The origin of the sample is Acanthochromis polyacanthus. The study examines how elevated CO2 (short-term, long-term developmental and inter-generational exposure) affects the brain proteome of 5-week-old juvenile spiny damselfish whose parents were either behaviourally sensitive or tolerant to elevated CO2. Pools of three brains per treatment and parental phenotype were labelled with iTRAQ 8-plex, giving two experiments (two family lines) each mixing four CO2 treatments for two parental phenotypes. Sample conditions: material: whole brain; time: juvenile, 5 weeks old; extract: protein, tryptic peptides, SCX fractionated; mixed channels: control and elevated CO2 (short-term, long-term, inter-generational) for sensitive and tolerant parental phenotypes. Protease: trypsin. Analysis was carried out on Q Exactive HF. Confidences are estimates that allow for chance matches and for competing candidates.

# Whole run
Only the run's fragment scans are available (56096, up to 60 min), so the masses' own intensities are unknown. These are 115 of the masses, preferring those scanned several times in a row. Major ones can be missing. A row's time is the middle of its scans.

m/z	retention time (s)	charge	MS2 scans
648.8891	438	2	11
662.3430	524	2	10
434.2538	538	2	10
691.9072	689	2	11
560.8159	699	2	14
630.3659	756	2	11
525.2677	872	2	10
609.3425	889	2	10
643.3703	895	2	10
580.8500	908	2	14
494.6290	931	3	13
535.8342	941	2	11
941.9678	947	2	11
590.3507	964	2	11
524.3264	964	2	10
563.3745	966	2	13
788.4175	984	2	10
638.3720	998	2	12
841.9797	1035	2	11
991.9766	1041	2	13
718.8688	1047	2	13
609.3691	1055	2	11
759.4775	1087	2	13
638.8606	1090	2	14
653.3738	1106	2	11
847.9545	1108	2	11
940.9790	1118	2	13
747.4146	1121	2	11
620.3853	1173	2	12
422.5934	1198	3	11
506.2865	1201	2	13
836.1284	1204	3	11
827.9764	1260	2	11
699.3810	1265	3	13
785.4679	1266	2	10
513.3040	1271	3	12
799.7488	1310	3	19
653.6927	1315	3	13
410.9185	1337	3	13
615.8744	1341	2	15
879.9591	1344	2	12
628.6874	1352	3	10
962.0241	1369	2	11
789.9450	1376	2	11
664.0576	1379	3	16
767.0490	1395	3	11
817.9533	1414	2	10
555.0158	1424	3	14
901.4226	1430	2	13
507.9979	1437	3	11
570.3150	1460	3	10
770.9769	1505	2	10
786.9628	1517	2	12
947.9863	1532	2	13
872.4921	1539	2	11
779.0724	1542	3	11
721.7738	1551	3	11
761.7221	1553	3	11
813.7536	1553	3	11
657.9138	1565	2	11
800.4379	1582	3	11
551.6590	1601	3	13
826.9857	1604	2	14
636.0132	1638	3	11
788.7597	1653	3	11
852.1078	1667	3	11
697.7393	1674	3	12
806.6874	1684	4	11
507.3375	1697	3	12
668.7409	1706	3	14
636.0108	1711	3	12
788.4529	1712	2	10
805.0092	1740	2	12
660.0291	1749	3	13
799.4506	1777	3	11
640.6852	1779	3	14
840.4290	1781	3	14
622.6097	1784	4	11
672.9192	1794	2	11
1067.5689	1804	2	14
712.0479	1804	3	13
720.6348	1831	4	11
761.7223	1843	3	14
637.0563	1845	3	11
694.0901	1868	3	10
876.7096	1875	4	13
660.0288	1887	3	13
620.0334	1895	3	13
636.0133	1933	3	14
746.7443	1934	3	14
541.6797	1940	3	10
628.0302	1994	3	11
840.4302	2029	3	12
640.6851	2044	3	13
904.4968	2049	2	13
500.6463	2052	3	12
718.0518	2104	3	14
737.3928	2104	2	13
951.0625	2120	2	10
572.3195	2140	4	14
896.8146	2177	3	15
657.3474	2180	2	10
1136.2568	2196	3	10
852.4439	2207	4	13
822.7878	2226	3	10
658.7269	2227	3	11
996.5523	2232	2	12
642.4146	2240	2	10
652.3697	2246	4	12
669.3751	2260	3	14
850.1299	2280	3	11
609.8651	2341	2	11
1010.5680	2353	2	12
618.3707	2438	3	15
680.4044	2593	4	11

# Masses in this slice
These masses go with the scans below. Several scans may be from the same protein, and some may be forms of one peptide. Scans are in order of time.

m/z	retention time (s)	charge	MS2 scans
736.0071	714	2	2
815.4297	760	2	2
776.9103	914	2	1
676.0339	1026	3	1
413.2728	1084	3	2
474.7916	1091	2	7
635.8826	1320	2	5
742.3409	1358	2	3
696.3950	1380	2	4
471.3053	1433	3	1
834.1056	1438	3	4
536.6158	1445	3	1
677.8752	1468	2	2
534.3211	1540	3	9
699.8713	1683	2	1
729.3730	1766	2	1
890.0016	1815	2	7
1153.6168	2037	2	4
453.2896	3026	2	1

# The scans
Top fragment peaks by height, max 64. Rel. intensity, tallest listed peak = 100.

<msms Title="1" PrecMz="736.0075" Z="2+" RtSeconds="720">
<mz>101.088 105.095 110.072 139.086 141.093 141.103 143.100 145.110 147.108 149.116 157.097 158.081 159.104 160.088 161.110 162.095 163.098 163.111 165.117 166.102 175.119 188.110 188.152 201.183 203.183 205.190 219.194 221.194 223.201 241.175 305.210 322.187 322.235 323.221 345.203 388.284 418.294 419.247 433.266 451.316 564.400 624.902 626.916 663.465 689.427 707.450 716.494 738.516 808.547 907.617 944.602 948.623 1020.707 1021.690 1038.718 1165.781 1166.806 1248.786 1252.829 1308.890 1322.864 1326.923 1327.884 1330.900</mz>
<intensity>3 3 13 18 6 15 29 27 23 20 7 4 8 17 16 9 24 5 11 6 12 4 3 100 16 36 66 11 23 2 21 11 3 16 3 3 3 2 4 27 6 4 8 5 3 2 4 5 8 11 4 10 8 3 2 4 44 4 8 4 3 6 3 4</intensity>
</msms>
Fragment ions: none
Best match: not identified

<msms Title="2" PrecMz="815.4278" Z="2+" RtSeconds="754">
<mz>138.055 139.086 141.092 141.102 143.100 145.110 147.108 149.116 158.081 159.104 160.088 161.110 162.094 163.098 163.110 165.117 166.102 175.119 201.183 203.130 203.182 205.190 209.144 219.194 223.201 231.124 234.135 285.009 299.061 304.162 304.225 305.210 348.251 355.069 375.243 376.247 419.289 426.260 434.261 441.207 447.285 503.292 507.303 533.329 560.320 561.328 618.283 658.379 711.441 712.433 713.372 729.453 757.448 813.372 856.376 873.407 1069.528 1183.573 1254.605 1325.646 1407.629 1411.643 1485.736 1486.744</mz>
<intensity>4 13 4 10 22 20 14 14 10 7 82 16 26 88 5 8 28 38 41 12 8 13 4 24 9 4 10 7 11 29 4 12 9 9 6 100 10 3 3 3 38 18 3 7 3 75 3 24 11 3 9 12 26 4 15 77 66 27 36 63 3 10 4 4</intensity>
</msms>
Fragment ions:
  376.247 b1
  873.407 y8
  561.328 b3
  1069.528 y10
  175.119 y1
  447.285 b2
  1254.605 y12
  304.162 y2
  1183.573 y11
  757.448 b5
  658.379 b4
  856.376 y8-NH3
  729.453 a5
  305.210 whole tag
  419.289 a2
  348.251 a1
  533.329 a3
  441.207 int(PGTGQ)
  618.283 y5
Best match: [+304.2054]-AANPVPGTGQEER - 0.99

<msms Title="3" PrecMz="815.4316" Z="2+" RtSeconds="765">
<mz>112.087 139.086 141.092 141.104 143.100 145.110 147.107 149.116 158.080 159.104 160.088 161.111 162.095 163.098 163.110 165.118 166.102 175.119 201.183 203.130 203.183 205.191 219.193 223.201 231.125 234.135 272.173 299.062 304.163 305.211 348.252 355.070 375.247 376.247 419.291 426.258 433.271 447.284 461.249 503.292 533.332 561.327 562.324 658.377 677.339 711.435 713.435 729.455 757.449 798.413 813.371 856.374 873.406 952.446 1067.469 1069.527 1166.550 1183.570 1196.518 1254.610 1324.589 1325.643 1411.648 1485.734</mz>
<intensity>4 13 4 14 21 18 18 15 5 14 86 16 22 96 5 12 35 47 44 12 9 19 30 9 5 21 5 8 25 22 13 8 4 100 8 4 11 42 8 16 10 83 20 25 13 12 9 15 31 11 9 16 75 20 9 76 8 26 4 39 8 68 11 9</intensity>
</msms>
Same precursor as scan 2 and at about the same time. Shared peaks include scan 2's b4, b5, y1, y2, y8, y10, y11 and y12.
Fragment ions:
  376.247 b1
  561.327 b3
  1069.527 y10
  873.406 y8
  175.119 y1
  447.284 b2
  1254.610 y12
  757.449 b5
  1183.570 y11
  304.163 y2
  658.377 b4
  305.211 whole tag
  856.374 y8-NH3
  729.455 a5
  348.252 a1
  533.332 a3
  419.291 a2
  1166.550 y11-NH3
  112.087 Imm-R-NH3
Best match: [+304.2054]-AANPVPGTGQEER - 0.99

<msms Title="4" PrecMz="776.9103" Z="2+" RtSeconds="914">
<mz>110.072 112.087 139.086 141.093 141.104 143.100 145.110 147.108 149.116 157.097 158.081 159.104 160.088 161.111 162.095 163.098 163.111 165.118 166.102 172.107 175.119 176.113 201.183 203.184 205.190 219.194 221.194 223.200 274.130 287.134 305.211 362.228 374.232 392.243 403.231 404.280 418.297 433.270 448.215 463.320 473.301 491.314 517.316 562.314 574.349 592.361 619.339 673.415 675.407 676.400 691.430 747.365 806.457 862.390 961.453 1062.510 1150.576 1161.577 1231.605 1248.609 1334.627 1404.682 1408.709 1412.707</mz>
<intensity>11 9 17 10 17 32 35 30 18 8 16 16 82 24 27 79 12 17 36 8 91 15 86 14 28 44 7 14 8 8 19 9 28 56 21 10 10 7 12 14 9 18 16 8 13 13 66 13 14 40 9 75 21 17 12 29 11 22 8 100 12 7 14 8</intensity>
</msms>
Fragment ions:
  175.119 y1
  747.365 y6
  392.243 b1
  1062.510 y9
  1161.577 y10
  403.231 y3
  806.457 b5
  305.211 whole tag
  491.314 b2
  862.390 y7
  463.320 a2
  574.349 b3-H2O
  592.361 b3
  673.415 b4-H2O
  961.453 y8
  473.301 b2-H2O
  691.430 b4
  112.087 Imm-R-NH3
  287.134 y2-NH3
Best match: [+304.2054]-SVTVDSQEVER - 0.99

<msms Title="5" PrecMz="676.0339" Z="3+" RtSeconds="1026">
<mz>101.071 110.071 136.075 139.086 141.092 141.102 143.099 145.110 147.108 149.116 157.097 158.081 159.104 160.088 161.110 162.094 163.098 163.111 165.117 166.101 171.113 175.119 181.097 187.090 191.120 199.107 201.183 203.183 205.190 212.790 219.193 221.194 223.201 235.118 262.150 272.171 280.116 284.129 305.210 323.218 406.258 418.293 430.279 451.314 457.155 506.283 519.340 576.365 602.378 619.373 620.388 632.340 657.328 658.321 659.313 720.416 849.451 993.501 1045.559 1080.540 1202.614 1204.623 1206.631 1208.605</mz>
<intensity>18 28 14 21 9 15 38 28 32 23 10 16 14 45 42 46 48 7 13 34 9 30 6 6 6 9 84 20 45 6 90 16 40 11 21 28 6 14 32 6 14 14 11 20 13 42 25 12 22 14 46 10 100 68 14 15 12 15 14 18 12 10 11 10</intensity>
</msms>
Fragment ions:
  620.388 b3
  506.283 y4
  305.210 whole tag
  175.119 y1
  110.071 Imm-H
  272.171 y2
  519.340 b2
  602.378 b3-H2O
  101.071 Imm-Q
  1080.540 y10
  993.501 y9
  720.416 y6
  619.373 y5
  406.258 b1
  849.451 y7
  1208.605 y11
Best match: [+304.2054]-TLTPTQSGSETLPHPR - 0.99

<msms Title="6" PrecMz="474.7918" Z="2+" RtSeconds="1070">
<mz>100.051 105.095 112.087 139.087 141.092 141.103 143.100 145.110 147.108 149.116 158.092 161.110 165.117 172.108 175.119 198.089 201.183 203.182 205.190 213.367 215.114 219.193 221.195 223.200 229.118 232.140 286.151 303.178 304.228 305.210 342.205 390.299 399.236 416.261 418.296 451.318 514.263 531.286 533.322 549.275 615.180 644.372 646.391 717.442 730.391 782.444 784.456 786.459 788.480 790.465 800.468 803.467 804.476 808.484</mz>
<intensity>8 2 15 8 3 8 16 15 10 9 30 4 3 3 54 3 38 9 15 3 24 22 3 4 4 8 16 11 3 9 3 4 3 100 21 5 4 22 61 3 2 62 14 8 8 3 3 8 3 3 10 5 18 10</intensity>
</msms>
Fragment ions: none
Best match: unidentified

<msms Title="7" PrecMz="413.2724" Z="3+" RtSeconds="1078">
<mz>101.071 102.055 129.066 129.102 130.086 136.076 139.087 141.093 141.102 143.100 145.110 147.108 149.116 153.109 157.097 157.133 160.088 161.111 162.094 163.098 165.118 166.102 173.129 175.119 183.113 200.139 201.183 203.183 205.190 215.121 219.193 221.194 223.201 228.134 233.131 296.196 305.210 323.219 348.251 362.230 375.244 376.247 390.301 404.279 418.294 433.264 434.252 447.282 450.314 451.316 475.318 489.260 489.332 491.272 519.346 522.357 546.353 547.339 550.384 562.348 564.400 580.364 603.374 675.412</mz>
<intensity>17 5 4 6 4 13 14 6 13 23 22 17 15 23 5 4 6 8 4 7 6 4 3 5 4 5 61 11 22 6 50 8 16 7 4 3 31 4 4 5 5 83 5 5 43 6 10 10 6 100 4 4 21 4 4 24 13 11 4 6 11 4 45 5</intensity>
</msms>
Fragment ions:
  451.316 y1
  603.374 b4
  305.210 whole tag
  546.353 b3
  564.400 y2
  362.230 b1
  475.318 b2
Best match: [+304.2054]-GLAGALK[+304.2054] - 0.99

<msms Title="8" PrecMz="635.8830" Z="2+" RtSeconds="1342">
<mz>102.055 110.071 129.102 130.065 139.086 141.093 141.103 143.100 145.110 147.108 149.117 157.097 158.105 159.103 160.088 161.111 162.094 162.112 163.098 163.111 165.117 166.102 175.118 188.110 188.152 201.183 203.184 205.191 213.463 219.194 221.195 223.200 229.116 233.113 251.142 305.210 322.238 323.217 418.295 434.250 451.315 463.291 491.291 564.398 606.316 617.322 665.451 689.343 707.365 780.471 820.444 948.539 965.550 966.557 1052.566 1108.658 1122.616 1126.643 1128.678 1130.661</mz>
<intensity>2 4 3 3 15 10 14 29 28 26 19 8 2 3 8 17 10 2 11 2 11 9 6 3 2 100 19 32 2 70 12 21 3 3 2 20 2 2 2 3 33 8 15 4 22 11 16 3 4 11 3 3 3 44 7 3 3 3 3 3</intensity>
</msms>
Fragment ions: none
Best match: no reliable match

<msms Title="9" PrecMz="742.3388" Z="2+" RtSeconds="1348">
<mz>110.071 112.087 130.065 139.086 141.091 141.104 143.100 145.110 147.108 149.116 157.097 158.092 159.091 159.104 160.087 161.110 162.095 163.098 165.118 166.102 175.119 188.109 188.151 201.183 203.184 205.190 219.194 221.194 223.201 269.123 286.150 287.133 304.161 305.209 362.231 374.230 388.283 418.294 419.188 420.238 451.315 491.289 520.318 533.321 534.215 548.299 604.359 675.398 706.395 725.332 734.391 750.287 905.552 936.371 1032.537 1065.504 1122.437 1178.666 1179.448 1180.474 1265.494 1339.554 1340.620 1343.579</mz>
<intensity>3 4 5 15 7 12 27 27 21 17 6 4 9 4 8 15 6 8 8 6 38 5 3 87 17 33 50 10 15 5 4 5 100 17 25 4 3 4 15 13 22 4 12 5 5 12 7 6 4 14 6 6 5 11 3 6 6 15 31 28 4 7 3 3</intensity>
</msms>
Fragment ions:
  304.161 y2
  175.119 y1
  362.231 b1
  419.188 y3
  520.318 a2
  936.371 y7
  159.091 Imm-W
  750.287 y6
  734.391 b3
  1065.504 b6
  1122.437 y8
  287.133 y2-NH3
  534.215 y4
  706.395 a3
  286.150 y2-H2O
  158.092 y1-NH3
  112.087 Imm-R-NH3
Best match: [+304.2054]-GWWSEDDER - 0.99

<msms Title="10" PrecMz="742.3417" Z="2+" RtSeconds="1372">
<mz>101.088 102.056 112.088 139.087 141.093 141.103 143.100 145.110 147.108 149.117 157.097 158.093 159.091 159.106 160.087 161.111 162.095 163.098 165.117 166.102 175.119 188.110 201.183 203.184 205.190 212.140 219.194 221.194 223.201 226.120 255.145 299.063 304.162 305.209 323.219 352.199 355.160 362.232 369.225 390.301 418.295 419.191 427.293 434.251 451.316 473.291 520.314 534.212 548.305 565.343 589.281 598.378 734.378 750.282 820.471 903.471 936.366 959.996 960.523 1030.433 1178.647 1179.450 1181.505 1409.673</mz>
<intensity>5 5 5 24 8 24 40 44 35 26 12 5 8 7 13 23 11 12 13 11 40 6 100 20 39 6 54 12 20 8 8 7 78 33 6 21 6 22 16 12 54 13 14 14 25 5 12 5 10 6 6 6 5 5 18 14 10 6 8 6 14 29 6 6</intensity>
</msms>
The same precursor as scan 9 and at about the same time. Recurring here: that scan's b1, b3, y1, y2, y3, y4, y6 and y7.
Fragment ions:
  304.162 y2
  175.119 y1
  305.209 whole tag
  362.232 b1
  419.191 y3
  520.314 a2
  548.305 b2
  936.366 y7
  159.091 Imm-W
  158.093 y1-NH3
  750.282 y6
  112.088 Imm-R-NH3
  534.212 y4
  102.056 Imm-E
  734.378 b3
Best match: [+304.2054]-GWWSEDDER - 0.99

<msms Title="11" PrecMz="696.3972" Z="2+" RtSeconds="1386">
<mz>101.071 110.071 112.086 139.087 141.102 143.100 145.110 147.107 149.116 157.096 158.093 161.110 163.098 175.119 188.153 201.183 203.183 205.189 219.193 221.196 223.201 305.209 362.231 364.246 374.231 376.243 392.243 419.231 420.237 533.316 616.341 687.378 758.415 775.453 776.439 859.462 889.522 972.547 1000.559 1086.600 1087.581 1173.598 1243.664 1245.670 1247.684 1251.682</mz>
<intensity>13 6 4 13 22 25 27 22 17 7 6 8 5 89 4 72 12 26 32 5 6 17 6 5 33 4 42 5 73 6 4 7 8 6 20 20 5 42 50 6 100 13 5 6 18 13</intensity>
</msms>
Fragment ions: none
Best match: no confident match

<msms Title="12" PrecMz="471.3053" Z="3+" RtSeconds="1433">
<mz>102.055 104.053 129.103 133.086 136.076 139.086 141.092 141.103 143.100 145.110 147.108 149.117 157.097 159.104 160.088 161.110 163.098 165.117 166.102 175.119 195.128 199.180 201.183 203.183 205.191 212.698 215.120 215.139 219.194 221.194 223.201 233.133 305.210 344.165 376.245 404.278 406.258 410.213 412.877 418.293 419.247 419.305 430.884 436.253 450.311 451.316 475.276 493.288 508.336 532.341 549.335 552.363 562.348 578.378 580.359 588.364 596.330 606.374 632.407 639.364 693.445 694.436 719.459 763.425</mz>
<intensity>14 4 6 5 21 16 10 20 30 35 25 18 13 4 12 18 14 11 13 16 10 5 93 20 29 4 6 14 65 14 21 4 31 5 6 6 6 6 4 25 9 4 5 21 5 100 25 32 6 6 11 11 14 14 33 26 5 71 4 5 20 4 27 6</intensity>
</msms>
Fragment ions:
  451.316 y1
  606.374 b3
  580.359 y2
  305.210 whole tag
  719.459 b4
  588.364 b3-H2O
  693.445 y3
  102.055 Imm-E
  578.378 a3
  562.348 y2-H2O
  406.258 b1
Best match: [+304.2054]-TLSLIEK[+304.2054] - 0.70; alternatively [+304.2054]-TSLLIEK[+304.2054] - 0.10
The order of two neighbouring residues is in doubt.

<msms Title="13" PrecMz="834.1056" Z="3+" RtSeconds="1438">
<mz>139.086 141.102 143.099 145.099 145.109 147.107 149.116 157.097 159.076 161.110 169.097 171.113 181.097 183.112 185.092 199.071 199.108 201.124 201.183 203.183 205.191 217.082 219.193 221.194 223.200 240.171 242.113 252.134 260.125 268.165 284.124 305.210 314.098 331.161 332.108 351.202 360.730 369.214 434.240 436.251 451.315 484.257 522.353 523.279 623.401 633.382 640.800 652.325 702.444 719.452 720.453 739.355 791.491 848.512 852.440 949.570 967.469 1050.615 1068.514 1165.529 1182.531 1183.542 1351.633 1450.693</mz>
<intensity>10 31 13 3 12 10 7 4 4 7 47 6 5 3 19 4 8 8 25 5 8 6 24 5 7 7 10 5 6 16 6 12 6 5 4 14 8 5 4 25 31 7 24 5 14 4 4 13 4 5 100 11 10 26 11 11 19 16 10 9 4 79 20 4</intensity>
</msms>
Fragment ions:
  720.453 y4
  1183.542 b8
  169.097 int(PA)
  141.102 int(PA-CO)
  451.315 y1
  848.512 y6
  436.251 b1
  522.353 y2
  1351.633 b10
  967.469 b6
  1050.615 y8
  268.165 int(PAV)
  623.401 y3
  652.325 b3
  305.210 whole tag
  852.440 b5
  739.355 b4
  791.491 y5
  1068.514 b7
  242.113 int(TTG-H2O)
  1165.529 b8-H2O
  360.730 y4^2
  199.108 int(PT)
  201.124 int(SL)
  217.082 int(SE)
  284.124 int(DPA)
  260.125 int(TTG)
  171.113 int(AV)
  314.098 int(DTD-H2O)
  369.214 int(PAVT)
  181.097 int(PT-H2O)
  331.161 int(TTGA)
  523.279 b2
  199.071 int(SE-H2O)
  702.444 y4-H2O
  159.076 int(TG)
  332.108 int(DTD)
  1450.693 b11
  183.112 int(SL-H2O)
Best match: [+304.2054]-MSESLDTDPAVTTGAPTAK[+304.2054] - 0.99

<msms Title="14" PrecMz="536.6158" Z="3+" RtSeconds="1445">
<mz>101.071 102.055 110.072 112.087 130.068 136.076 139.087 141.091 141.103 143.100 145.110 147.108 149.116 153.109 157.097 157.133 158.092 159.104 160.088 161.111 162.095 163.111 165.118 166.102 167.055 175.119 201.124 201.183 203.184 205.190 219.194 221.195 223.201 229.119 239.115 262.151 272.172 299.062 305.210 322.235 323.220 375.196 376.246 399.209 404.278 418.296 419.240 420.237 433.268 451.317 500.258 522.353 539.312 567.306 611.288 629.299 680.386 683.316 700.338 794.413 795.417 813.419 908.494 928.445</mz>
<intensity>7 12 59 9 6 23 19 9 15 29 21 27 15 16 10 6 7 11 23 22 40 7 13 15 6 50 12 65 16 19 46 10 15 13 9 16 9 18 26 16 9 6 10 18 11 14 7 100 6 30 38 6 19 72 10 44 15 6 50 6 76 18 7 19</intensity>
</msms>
Fragment ions:
  420.237 b1
  795.417 b4
  567.306 b2
  110.072 Imm-H
  700.338 y6
  175.119 y1
  629.299 y5
  500.258 y4
  305.210 whole tag
  928.445 y8
  539.312 a2
  813.419 y7
  399.209 y3
  262.151 y2
  680.386 b3
  229.119 int(LD)
  102.055 Imm-E
  201.124 int(LD-CO)
  611.288 y5-H2O
  239.115 int(TH)
  112.087 Imm-R-NH3
  908.494 b5
  158.092 y1-NH3
  683.316 y6-NH3
Best match: [+304.2054]-DFLDLAETHSR - 0.99

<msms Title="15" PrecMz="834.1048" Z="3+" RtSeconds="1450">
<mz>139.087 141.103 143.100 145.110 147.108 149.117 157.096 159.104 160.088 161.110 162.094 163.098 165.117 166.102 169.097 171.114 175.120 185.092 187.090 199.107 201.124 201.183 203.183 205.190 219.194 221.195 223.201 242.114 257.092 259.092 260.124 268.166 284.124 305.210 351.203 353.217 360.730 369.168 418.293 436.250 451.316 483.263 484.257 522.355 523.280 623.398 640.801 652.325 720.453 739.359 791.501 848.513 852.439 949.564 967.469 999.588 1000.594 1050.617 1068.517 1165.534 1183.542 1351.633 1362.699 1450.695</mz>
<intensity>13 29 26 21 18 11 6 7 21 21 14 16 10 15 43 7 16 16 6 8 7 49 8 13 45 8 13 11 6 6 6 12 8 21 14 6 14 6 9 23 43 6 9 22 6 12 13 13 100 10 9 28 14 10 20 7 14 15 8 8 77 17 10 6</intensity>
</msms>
The same precursor as scan 13 and at about the same time. Shared peaks include that scan's y1, y2, y3, y4, y4^2, y5, y6 and y8.
Fragment ions:
  720.453 y4
  1183.542 b8
  451.316 y1
  169.097 int(PA)
  141.103 int(PA-CO)
  848.513 y6
  436.250 b1
  522.355 y2
  305.210 whole tag
  967.469 b6
  1351.633 b10
  1050.617 y8
  360.730 y4^2
  852.439 b5
  652.325 b3
  623.398 y3
  268.166 int(PAV)
  242.114 int(TTG-H2O)
  949.564 y7
  739.359 b4
  791.501 y5
  199.107 int(PT)
  1165.534 b8-H2O
  284.124 int(DPA)
  1068.517 b7
  171.114 int(AV)
  201.124 int(SL)
  523.280 b2
  260.124 int(TTG)
  1450.695 b11
Best match: [+304.2054]-MSESLDTDPAVTTGAPTAK[+304.2054] - 0.99

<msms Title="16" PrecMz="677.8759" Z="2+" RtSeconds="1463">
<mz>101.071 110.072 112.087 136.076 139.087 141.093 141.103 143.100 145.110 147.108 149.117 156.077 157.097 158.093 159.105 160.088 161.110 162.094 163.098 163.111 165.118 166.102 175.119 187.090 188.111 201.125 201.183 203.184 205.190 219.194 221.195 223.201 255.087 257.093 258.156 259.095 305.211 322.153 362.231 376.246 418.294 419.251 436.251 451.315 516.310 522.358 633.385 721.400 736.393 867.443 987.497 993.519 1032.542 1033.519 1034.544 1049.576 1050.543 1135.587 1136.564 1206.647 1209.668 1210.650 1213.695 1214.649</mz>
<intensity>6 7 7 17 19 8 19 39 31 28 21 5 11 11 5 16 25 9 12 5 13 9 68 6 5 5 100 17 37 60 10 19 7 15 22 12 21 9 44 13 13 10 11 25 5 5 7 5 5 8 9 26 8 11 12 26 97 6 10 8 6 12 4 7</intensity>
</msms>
Fragment ions:
  175.119 y1
  362.231 b1
  993.519 y9
  305.211 whole tag
  136.076 Imm-Y
  158.093 y1-NH3
  867.443 b6
  112.087 Imm-R-NH3
  516.310 b3
  736.393 b5
Best match: [+304.2054]-GPGYGMLSIR - 0.99

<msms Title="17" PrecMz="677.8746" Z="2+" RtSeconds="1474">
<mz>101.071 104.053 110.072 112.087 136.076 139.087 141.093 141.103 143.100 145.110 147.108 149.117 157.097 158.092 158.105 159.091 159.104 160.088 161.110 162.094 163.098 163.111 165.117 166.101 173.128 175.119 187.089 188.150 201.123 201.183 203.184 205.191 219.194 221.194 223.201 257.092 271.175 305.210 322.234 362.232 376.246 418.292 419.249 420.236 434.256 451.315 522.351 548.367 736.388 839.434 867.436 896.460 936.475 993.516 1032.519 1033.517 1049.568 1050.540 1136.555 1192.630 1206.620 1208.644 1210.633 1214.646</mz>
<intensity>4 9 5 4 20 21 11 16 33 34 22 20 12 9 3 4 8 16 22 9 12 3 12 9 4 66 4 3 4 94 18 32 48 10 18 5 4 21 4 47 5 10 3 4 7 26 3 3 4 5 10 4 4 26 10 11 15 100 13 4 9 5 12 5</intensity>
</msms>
The same precursor as scan 16 and at about the same time. Recurring here: scan 16's b1, b5, b6, y1 and y9.
Fragment ions:
  175.119 y1
  362.232 b1
  993.516 y9
  305.210 whole tag
  136.076 Imm-Y
  867.436 b6
  104.053 Imm-M
  158.092 y1-NH3
  839.434 y7
  112.087 Imm-R-NH3
  271.175 y2-NH3
  736.388 b5
  896.460 y8
Best match: [+304.2054]-GPGYGMLSIR - 0.99

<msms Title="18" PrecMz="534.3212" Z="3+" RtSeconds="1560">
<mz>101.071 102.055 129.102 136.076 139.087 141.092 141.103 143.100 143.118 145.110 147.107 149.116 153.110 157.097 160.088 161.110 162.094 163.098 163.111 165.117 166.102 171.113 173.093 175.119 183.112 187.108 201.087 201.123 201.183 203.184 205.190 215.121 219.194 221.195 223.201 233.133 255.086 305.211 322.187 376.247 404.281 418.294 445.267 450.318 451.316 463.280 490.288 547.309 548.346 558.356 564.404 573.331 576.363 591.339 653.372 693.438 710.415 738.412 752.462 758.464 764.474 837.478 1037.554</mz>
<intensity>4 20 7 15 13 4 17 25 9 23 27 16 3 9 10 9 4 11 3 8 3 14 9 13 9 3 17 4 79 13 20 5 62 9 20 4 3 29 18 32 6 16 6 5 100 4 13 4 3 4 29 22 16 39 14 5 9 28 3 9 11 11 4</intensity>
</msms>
Fragment ions: none
Best match: not identified

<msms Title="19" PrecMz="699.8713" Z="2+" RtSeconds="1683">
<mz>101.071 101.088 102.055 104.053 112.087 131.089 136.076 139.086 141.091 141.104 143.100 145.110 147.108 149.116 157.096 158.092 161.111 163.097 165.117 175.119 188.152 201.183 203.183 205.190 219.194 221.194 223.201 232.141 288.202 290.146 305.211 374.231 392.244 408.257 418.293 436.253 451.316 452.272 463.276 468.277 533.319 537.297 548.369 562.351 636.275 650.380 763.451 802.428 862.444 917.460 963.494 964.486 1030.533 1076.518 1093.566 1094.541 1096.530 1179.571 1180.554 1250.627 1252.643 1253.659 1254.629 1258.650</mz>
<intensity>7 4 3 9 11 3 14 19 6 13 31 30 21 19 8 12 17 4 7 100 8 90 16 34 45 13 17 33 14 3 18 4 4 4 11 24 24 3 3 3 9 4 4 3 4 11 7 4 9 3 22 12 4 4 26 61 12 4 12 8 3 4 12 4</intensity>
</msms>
Fragment ions:
  175.119 y1
  436.253 b1
  963.494 y8
  305.211 whole tag
  158.092 y1-NH3
  112.087 Imm-R-NH3
  650.380 b3
  862.444 y7
  104.053 Imm-M
  636.275 y5
  537.297 b2
  408.257 a1
  290.146 y2
Best match: [+304.2054]-MTLLNTMDR - 0.99

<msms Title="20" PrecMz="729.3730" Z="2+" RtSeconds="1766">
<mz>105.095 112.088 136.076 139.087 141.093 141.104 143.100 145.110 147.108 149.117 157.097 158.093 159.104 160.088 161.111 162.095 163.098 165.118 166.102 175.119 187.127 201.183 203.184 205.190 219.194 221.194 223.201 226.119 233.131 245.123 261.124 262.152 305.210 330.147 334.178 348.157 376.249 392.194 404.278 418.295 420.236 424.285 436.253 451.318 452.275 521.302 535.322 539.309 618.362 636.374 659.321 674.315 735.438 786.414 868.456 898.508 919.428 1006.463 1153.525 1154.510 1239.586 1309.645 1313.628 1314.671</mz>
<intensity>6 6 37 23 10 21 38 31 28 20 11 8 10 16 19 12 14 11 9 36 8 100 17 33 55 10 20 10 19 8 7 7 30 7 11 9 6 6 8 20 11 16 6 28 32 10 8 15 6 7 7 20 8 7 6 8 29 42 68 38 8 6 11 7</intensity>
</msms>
Fragment ions:
  1006.463 y8
  136.076 Imm-Y
  175.119 y1
  452.275 b1
  305.210 whole tag
  919.428 y7
  424.285 a1
  539.309 b2
  521.302 b2-H2O
  348.157 int(SPY)
  245.123 y2-NH3
  158.093 y1-NH3
  330.147 int(SPY-H2O)
  636.374 b3
  262.152 y2
  659.321 y5
  868.456 b5-H2O
  112.088 Imm-R-NH3
  392.194 y3-NH3
  618.362 b3-H2O
Best match: [+304.2054]-FSPYSYFSR - 0.99

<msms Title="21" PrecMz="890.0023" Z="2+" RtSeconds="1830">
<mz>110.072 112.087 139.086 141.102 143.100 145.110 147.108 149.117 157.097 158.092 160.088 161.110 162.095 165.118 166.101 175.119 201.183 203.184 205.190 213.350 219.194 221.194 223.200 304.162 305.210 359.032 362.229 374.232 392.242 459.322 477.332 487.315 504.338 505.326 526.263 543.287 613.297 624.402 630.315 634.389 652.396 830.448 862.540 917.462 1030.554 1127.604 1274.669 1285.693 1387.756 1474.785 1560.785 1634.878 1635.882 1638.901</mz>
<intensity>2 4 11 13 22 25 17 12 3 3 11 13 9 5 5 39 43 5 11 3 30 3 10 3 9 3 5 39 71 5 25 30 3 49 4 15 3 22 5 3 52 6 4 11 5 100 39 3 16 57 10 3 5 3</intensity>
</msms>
Fragment ions: none
Best match: unknown

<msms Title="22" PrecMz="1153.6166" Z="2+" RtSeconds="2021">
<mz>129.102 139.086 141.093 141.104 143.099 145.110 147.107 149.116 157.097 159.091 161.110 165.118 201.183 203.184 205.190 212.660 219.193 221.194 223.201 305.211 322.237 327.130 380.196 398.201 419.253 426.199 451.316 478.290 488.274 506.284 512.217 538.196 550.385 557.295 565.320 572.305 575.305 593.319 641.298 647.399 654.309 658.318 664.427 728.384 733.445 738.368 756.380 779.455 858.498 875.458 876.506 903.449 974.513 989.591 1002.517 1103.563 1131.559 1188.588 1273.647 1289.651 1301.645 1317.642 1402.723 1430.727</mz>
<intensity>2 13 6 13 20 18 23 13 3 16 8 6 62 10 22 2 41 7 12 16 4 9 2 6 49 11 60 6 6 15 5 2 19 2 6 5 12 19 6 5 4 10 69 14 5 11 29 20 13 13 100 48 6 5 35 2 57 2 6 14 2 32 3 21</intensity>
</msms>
Fragment ions: none
Best match: not identified
A peptide near this m/z would explain some peaks: [+304.2054]-NSSYFVEWIPNNVK[+304.2054] (2+, m/z 1153.12): y1 451.316, b2 506.284, y2 550.385, b3 593.319, y3 664.427, b4 756.380, b5 903.449, b6 1002.517, b7 1131.559, b8 1317.642, b9 1430.727

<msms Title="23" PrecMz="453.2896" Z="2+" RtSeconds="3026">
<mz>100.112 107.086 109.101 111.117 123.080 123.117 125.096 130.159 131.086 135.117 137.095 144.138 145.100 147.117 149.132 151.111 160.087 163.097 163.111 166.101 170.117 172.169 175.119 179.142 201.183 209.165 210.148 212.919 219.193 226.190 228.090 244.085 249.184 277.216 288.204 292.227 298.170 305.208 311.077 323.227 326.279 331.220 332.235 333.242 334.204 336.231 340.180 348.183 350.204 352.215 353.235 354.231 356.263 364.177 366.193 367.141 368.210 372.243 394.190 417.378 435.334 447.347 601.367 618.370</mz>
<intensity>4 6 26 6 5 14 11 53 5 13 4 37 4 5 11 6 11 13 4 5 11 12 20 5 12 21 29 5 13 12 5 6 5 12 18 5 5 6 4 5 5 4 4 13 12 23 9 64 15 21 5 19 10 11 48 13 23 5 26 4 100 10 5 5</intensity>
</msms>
Fragment ions: none
Best match: unassigned

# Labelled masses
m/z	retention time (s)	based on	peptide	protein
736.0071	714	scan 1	not assigned	-
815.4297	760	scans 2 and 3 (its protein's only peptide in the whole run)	[+304.2054]-AANPVPGTGQEER	G kinase anchoring protein 1 (A0A3Q1FQS1) (rests on one peptide)
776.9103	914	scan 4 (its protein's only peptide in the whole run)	[+304.2054]-SVTVDSQEVER	Solute carrier family 16 member 3b (A0A3Q1ER59) (rests on one peptide)
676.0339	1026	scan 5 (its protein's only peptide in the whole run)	[+304.2054]-TLTPTQSGSETLPHPR	Calmodulin regulated spectrin-associated protein 1b (A0A3Q1FT14) (rests on one peptide)
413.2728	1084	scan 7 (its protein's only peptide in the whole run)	[+304.2054]-GLAGALK[+304.2054]	[histone H3]-trimethyl-L-lysine(27) demethylase (A0A3Q1G0D0) (rests on one peptide)
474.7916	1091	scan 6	not assigned	-
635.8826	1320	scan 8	not assigned	-
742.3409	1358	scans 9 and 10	[+304.2054]-GWWSEDDER	2-oxoisovalerate dehydrogenase subunit alpha (A0A3Q1FVC0)
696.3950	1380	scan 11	not assigned	-
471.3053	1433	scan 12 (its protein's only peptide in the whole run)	[+304.2054]-TLSLIEK[+304.2054] (uncertain)	Minichromosome maintenance domain-containing protein 2 (A0A3Q1FH37), if the peptide is right (rests on one peptide)
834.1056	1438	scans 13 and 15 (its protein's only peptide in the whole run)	[+304.2054]-MSESLDTDPAVTTGAPTAK[+304.2054]	Ras-related protein Rab-3 (A0A3Q1EGY3) (rests on one peptide)
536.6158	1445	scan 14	[+304.2054]-DFLDLAETHSR	Oxysterol-binding protein (A0A3Q1FBV2)
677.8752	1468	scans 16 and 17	[+304.2054]-GPGYGMLSIR	2-oxoisovalerate dehydrogenase subunit alpha (A0A3Q1FVC0)
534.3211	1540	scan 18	not assigned	-
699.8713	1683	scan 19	[+304.2054]-MTLLNTMDR	2-oxoisovalerate dehydrogenase subunit alpha (A0A3Q1FVC0)
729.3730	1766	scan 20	[+304.2054]-FSPYSYFSR	Oxysterol-binding protein (A0A3Q1FBV2)
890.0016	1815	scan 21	not assigned	-
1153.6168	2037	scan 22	not assigned	-
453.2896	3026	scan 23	not assigned	-

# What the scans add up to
- Scans 9, 10, 16, 17 and 19: 3 peptides of 2-oxoisovalerate dehydrogenase subunit alpha (A0A3Q1FVC0). These scans cover residues 110-118, 289-298 and 373-381 of its 449 residues.
- Scans 14 and 20: 2 peptides of Oxysterol-binding protein (A0A3Q1FBV2). These scans cover residues 204-214 and 558-566 of its 751 residues.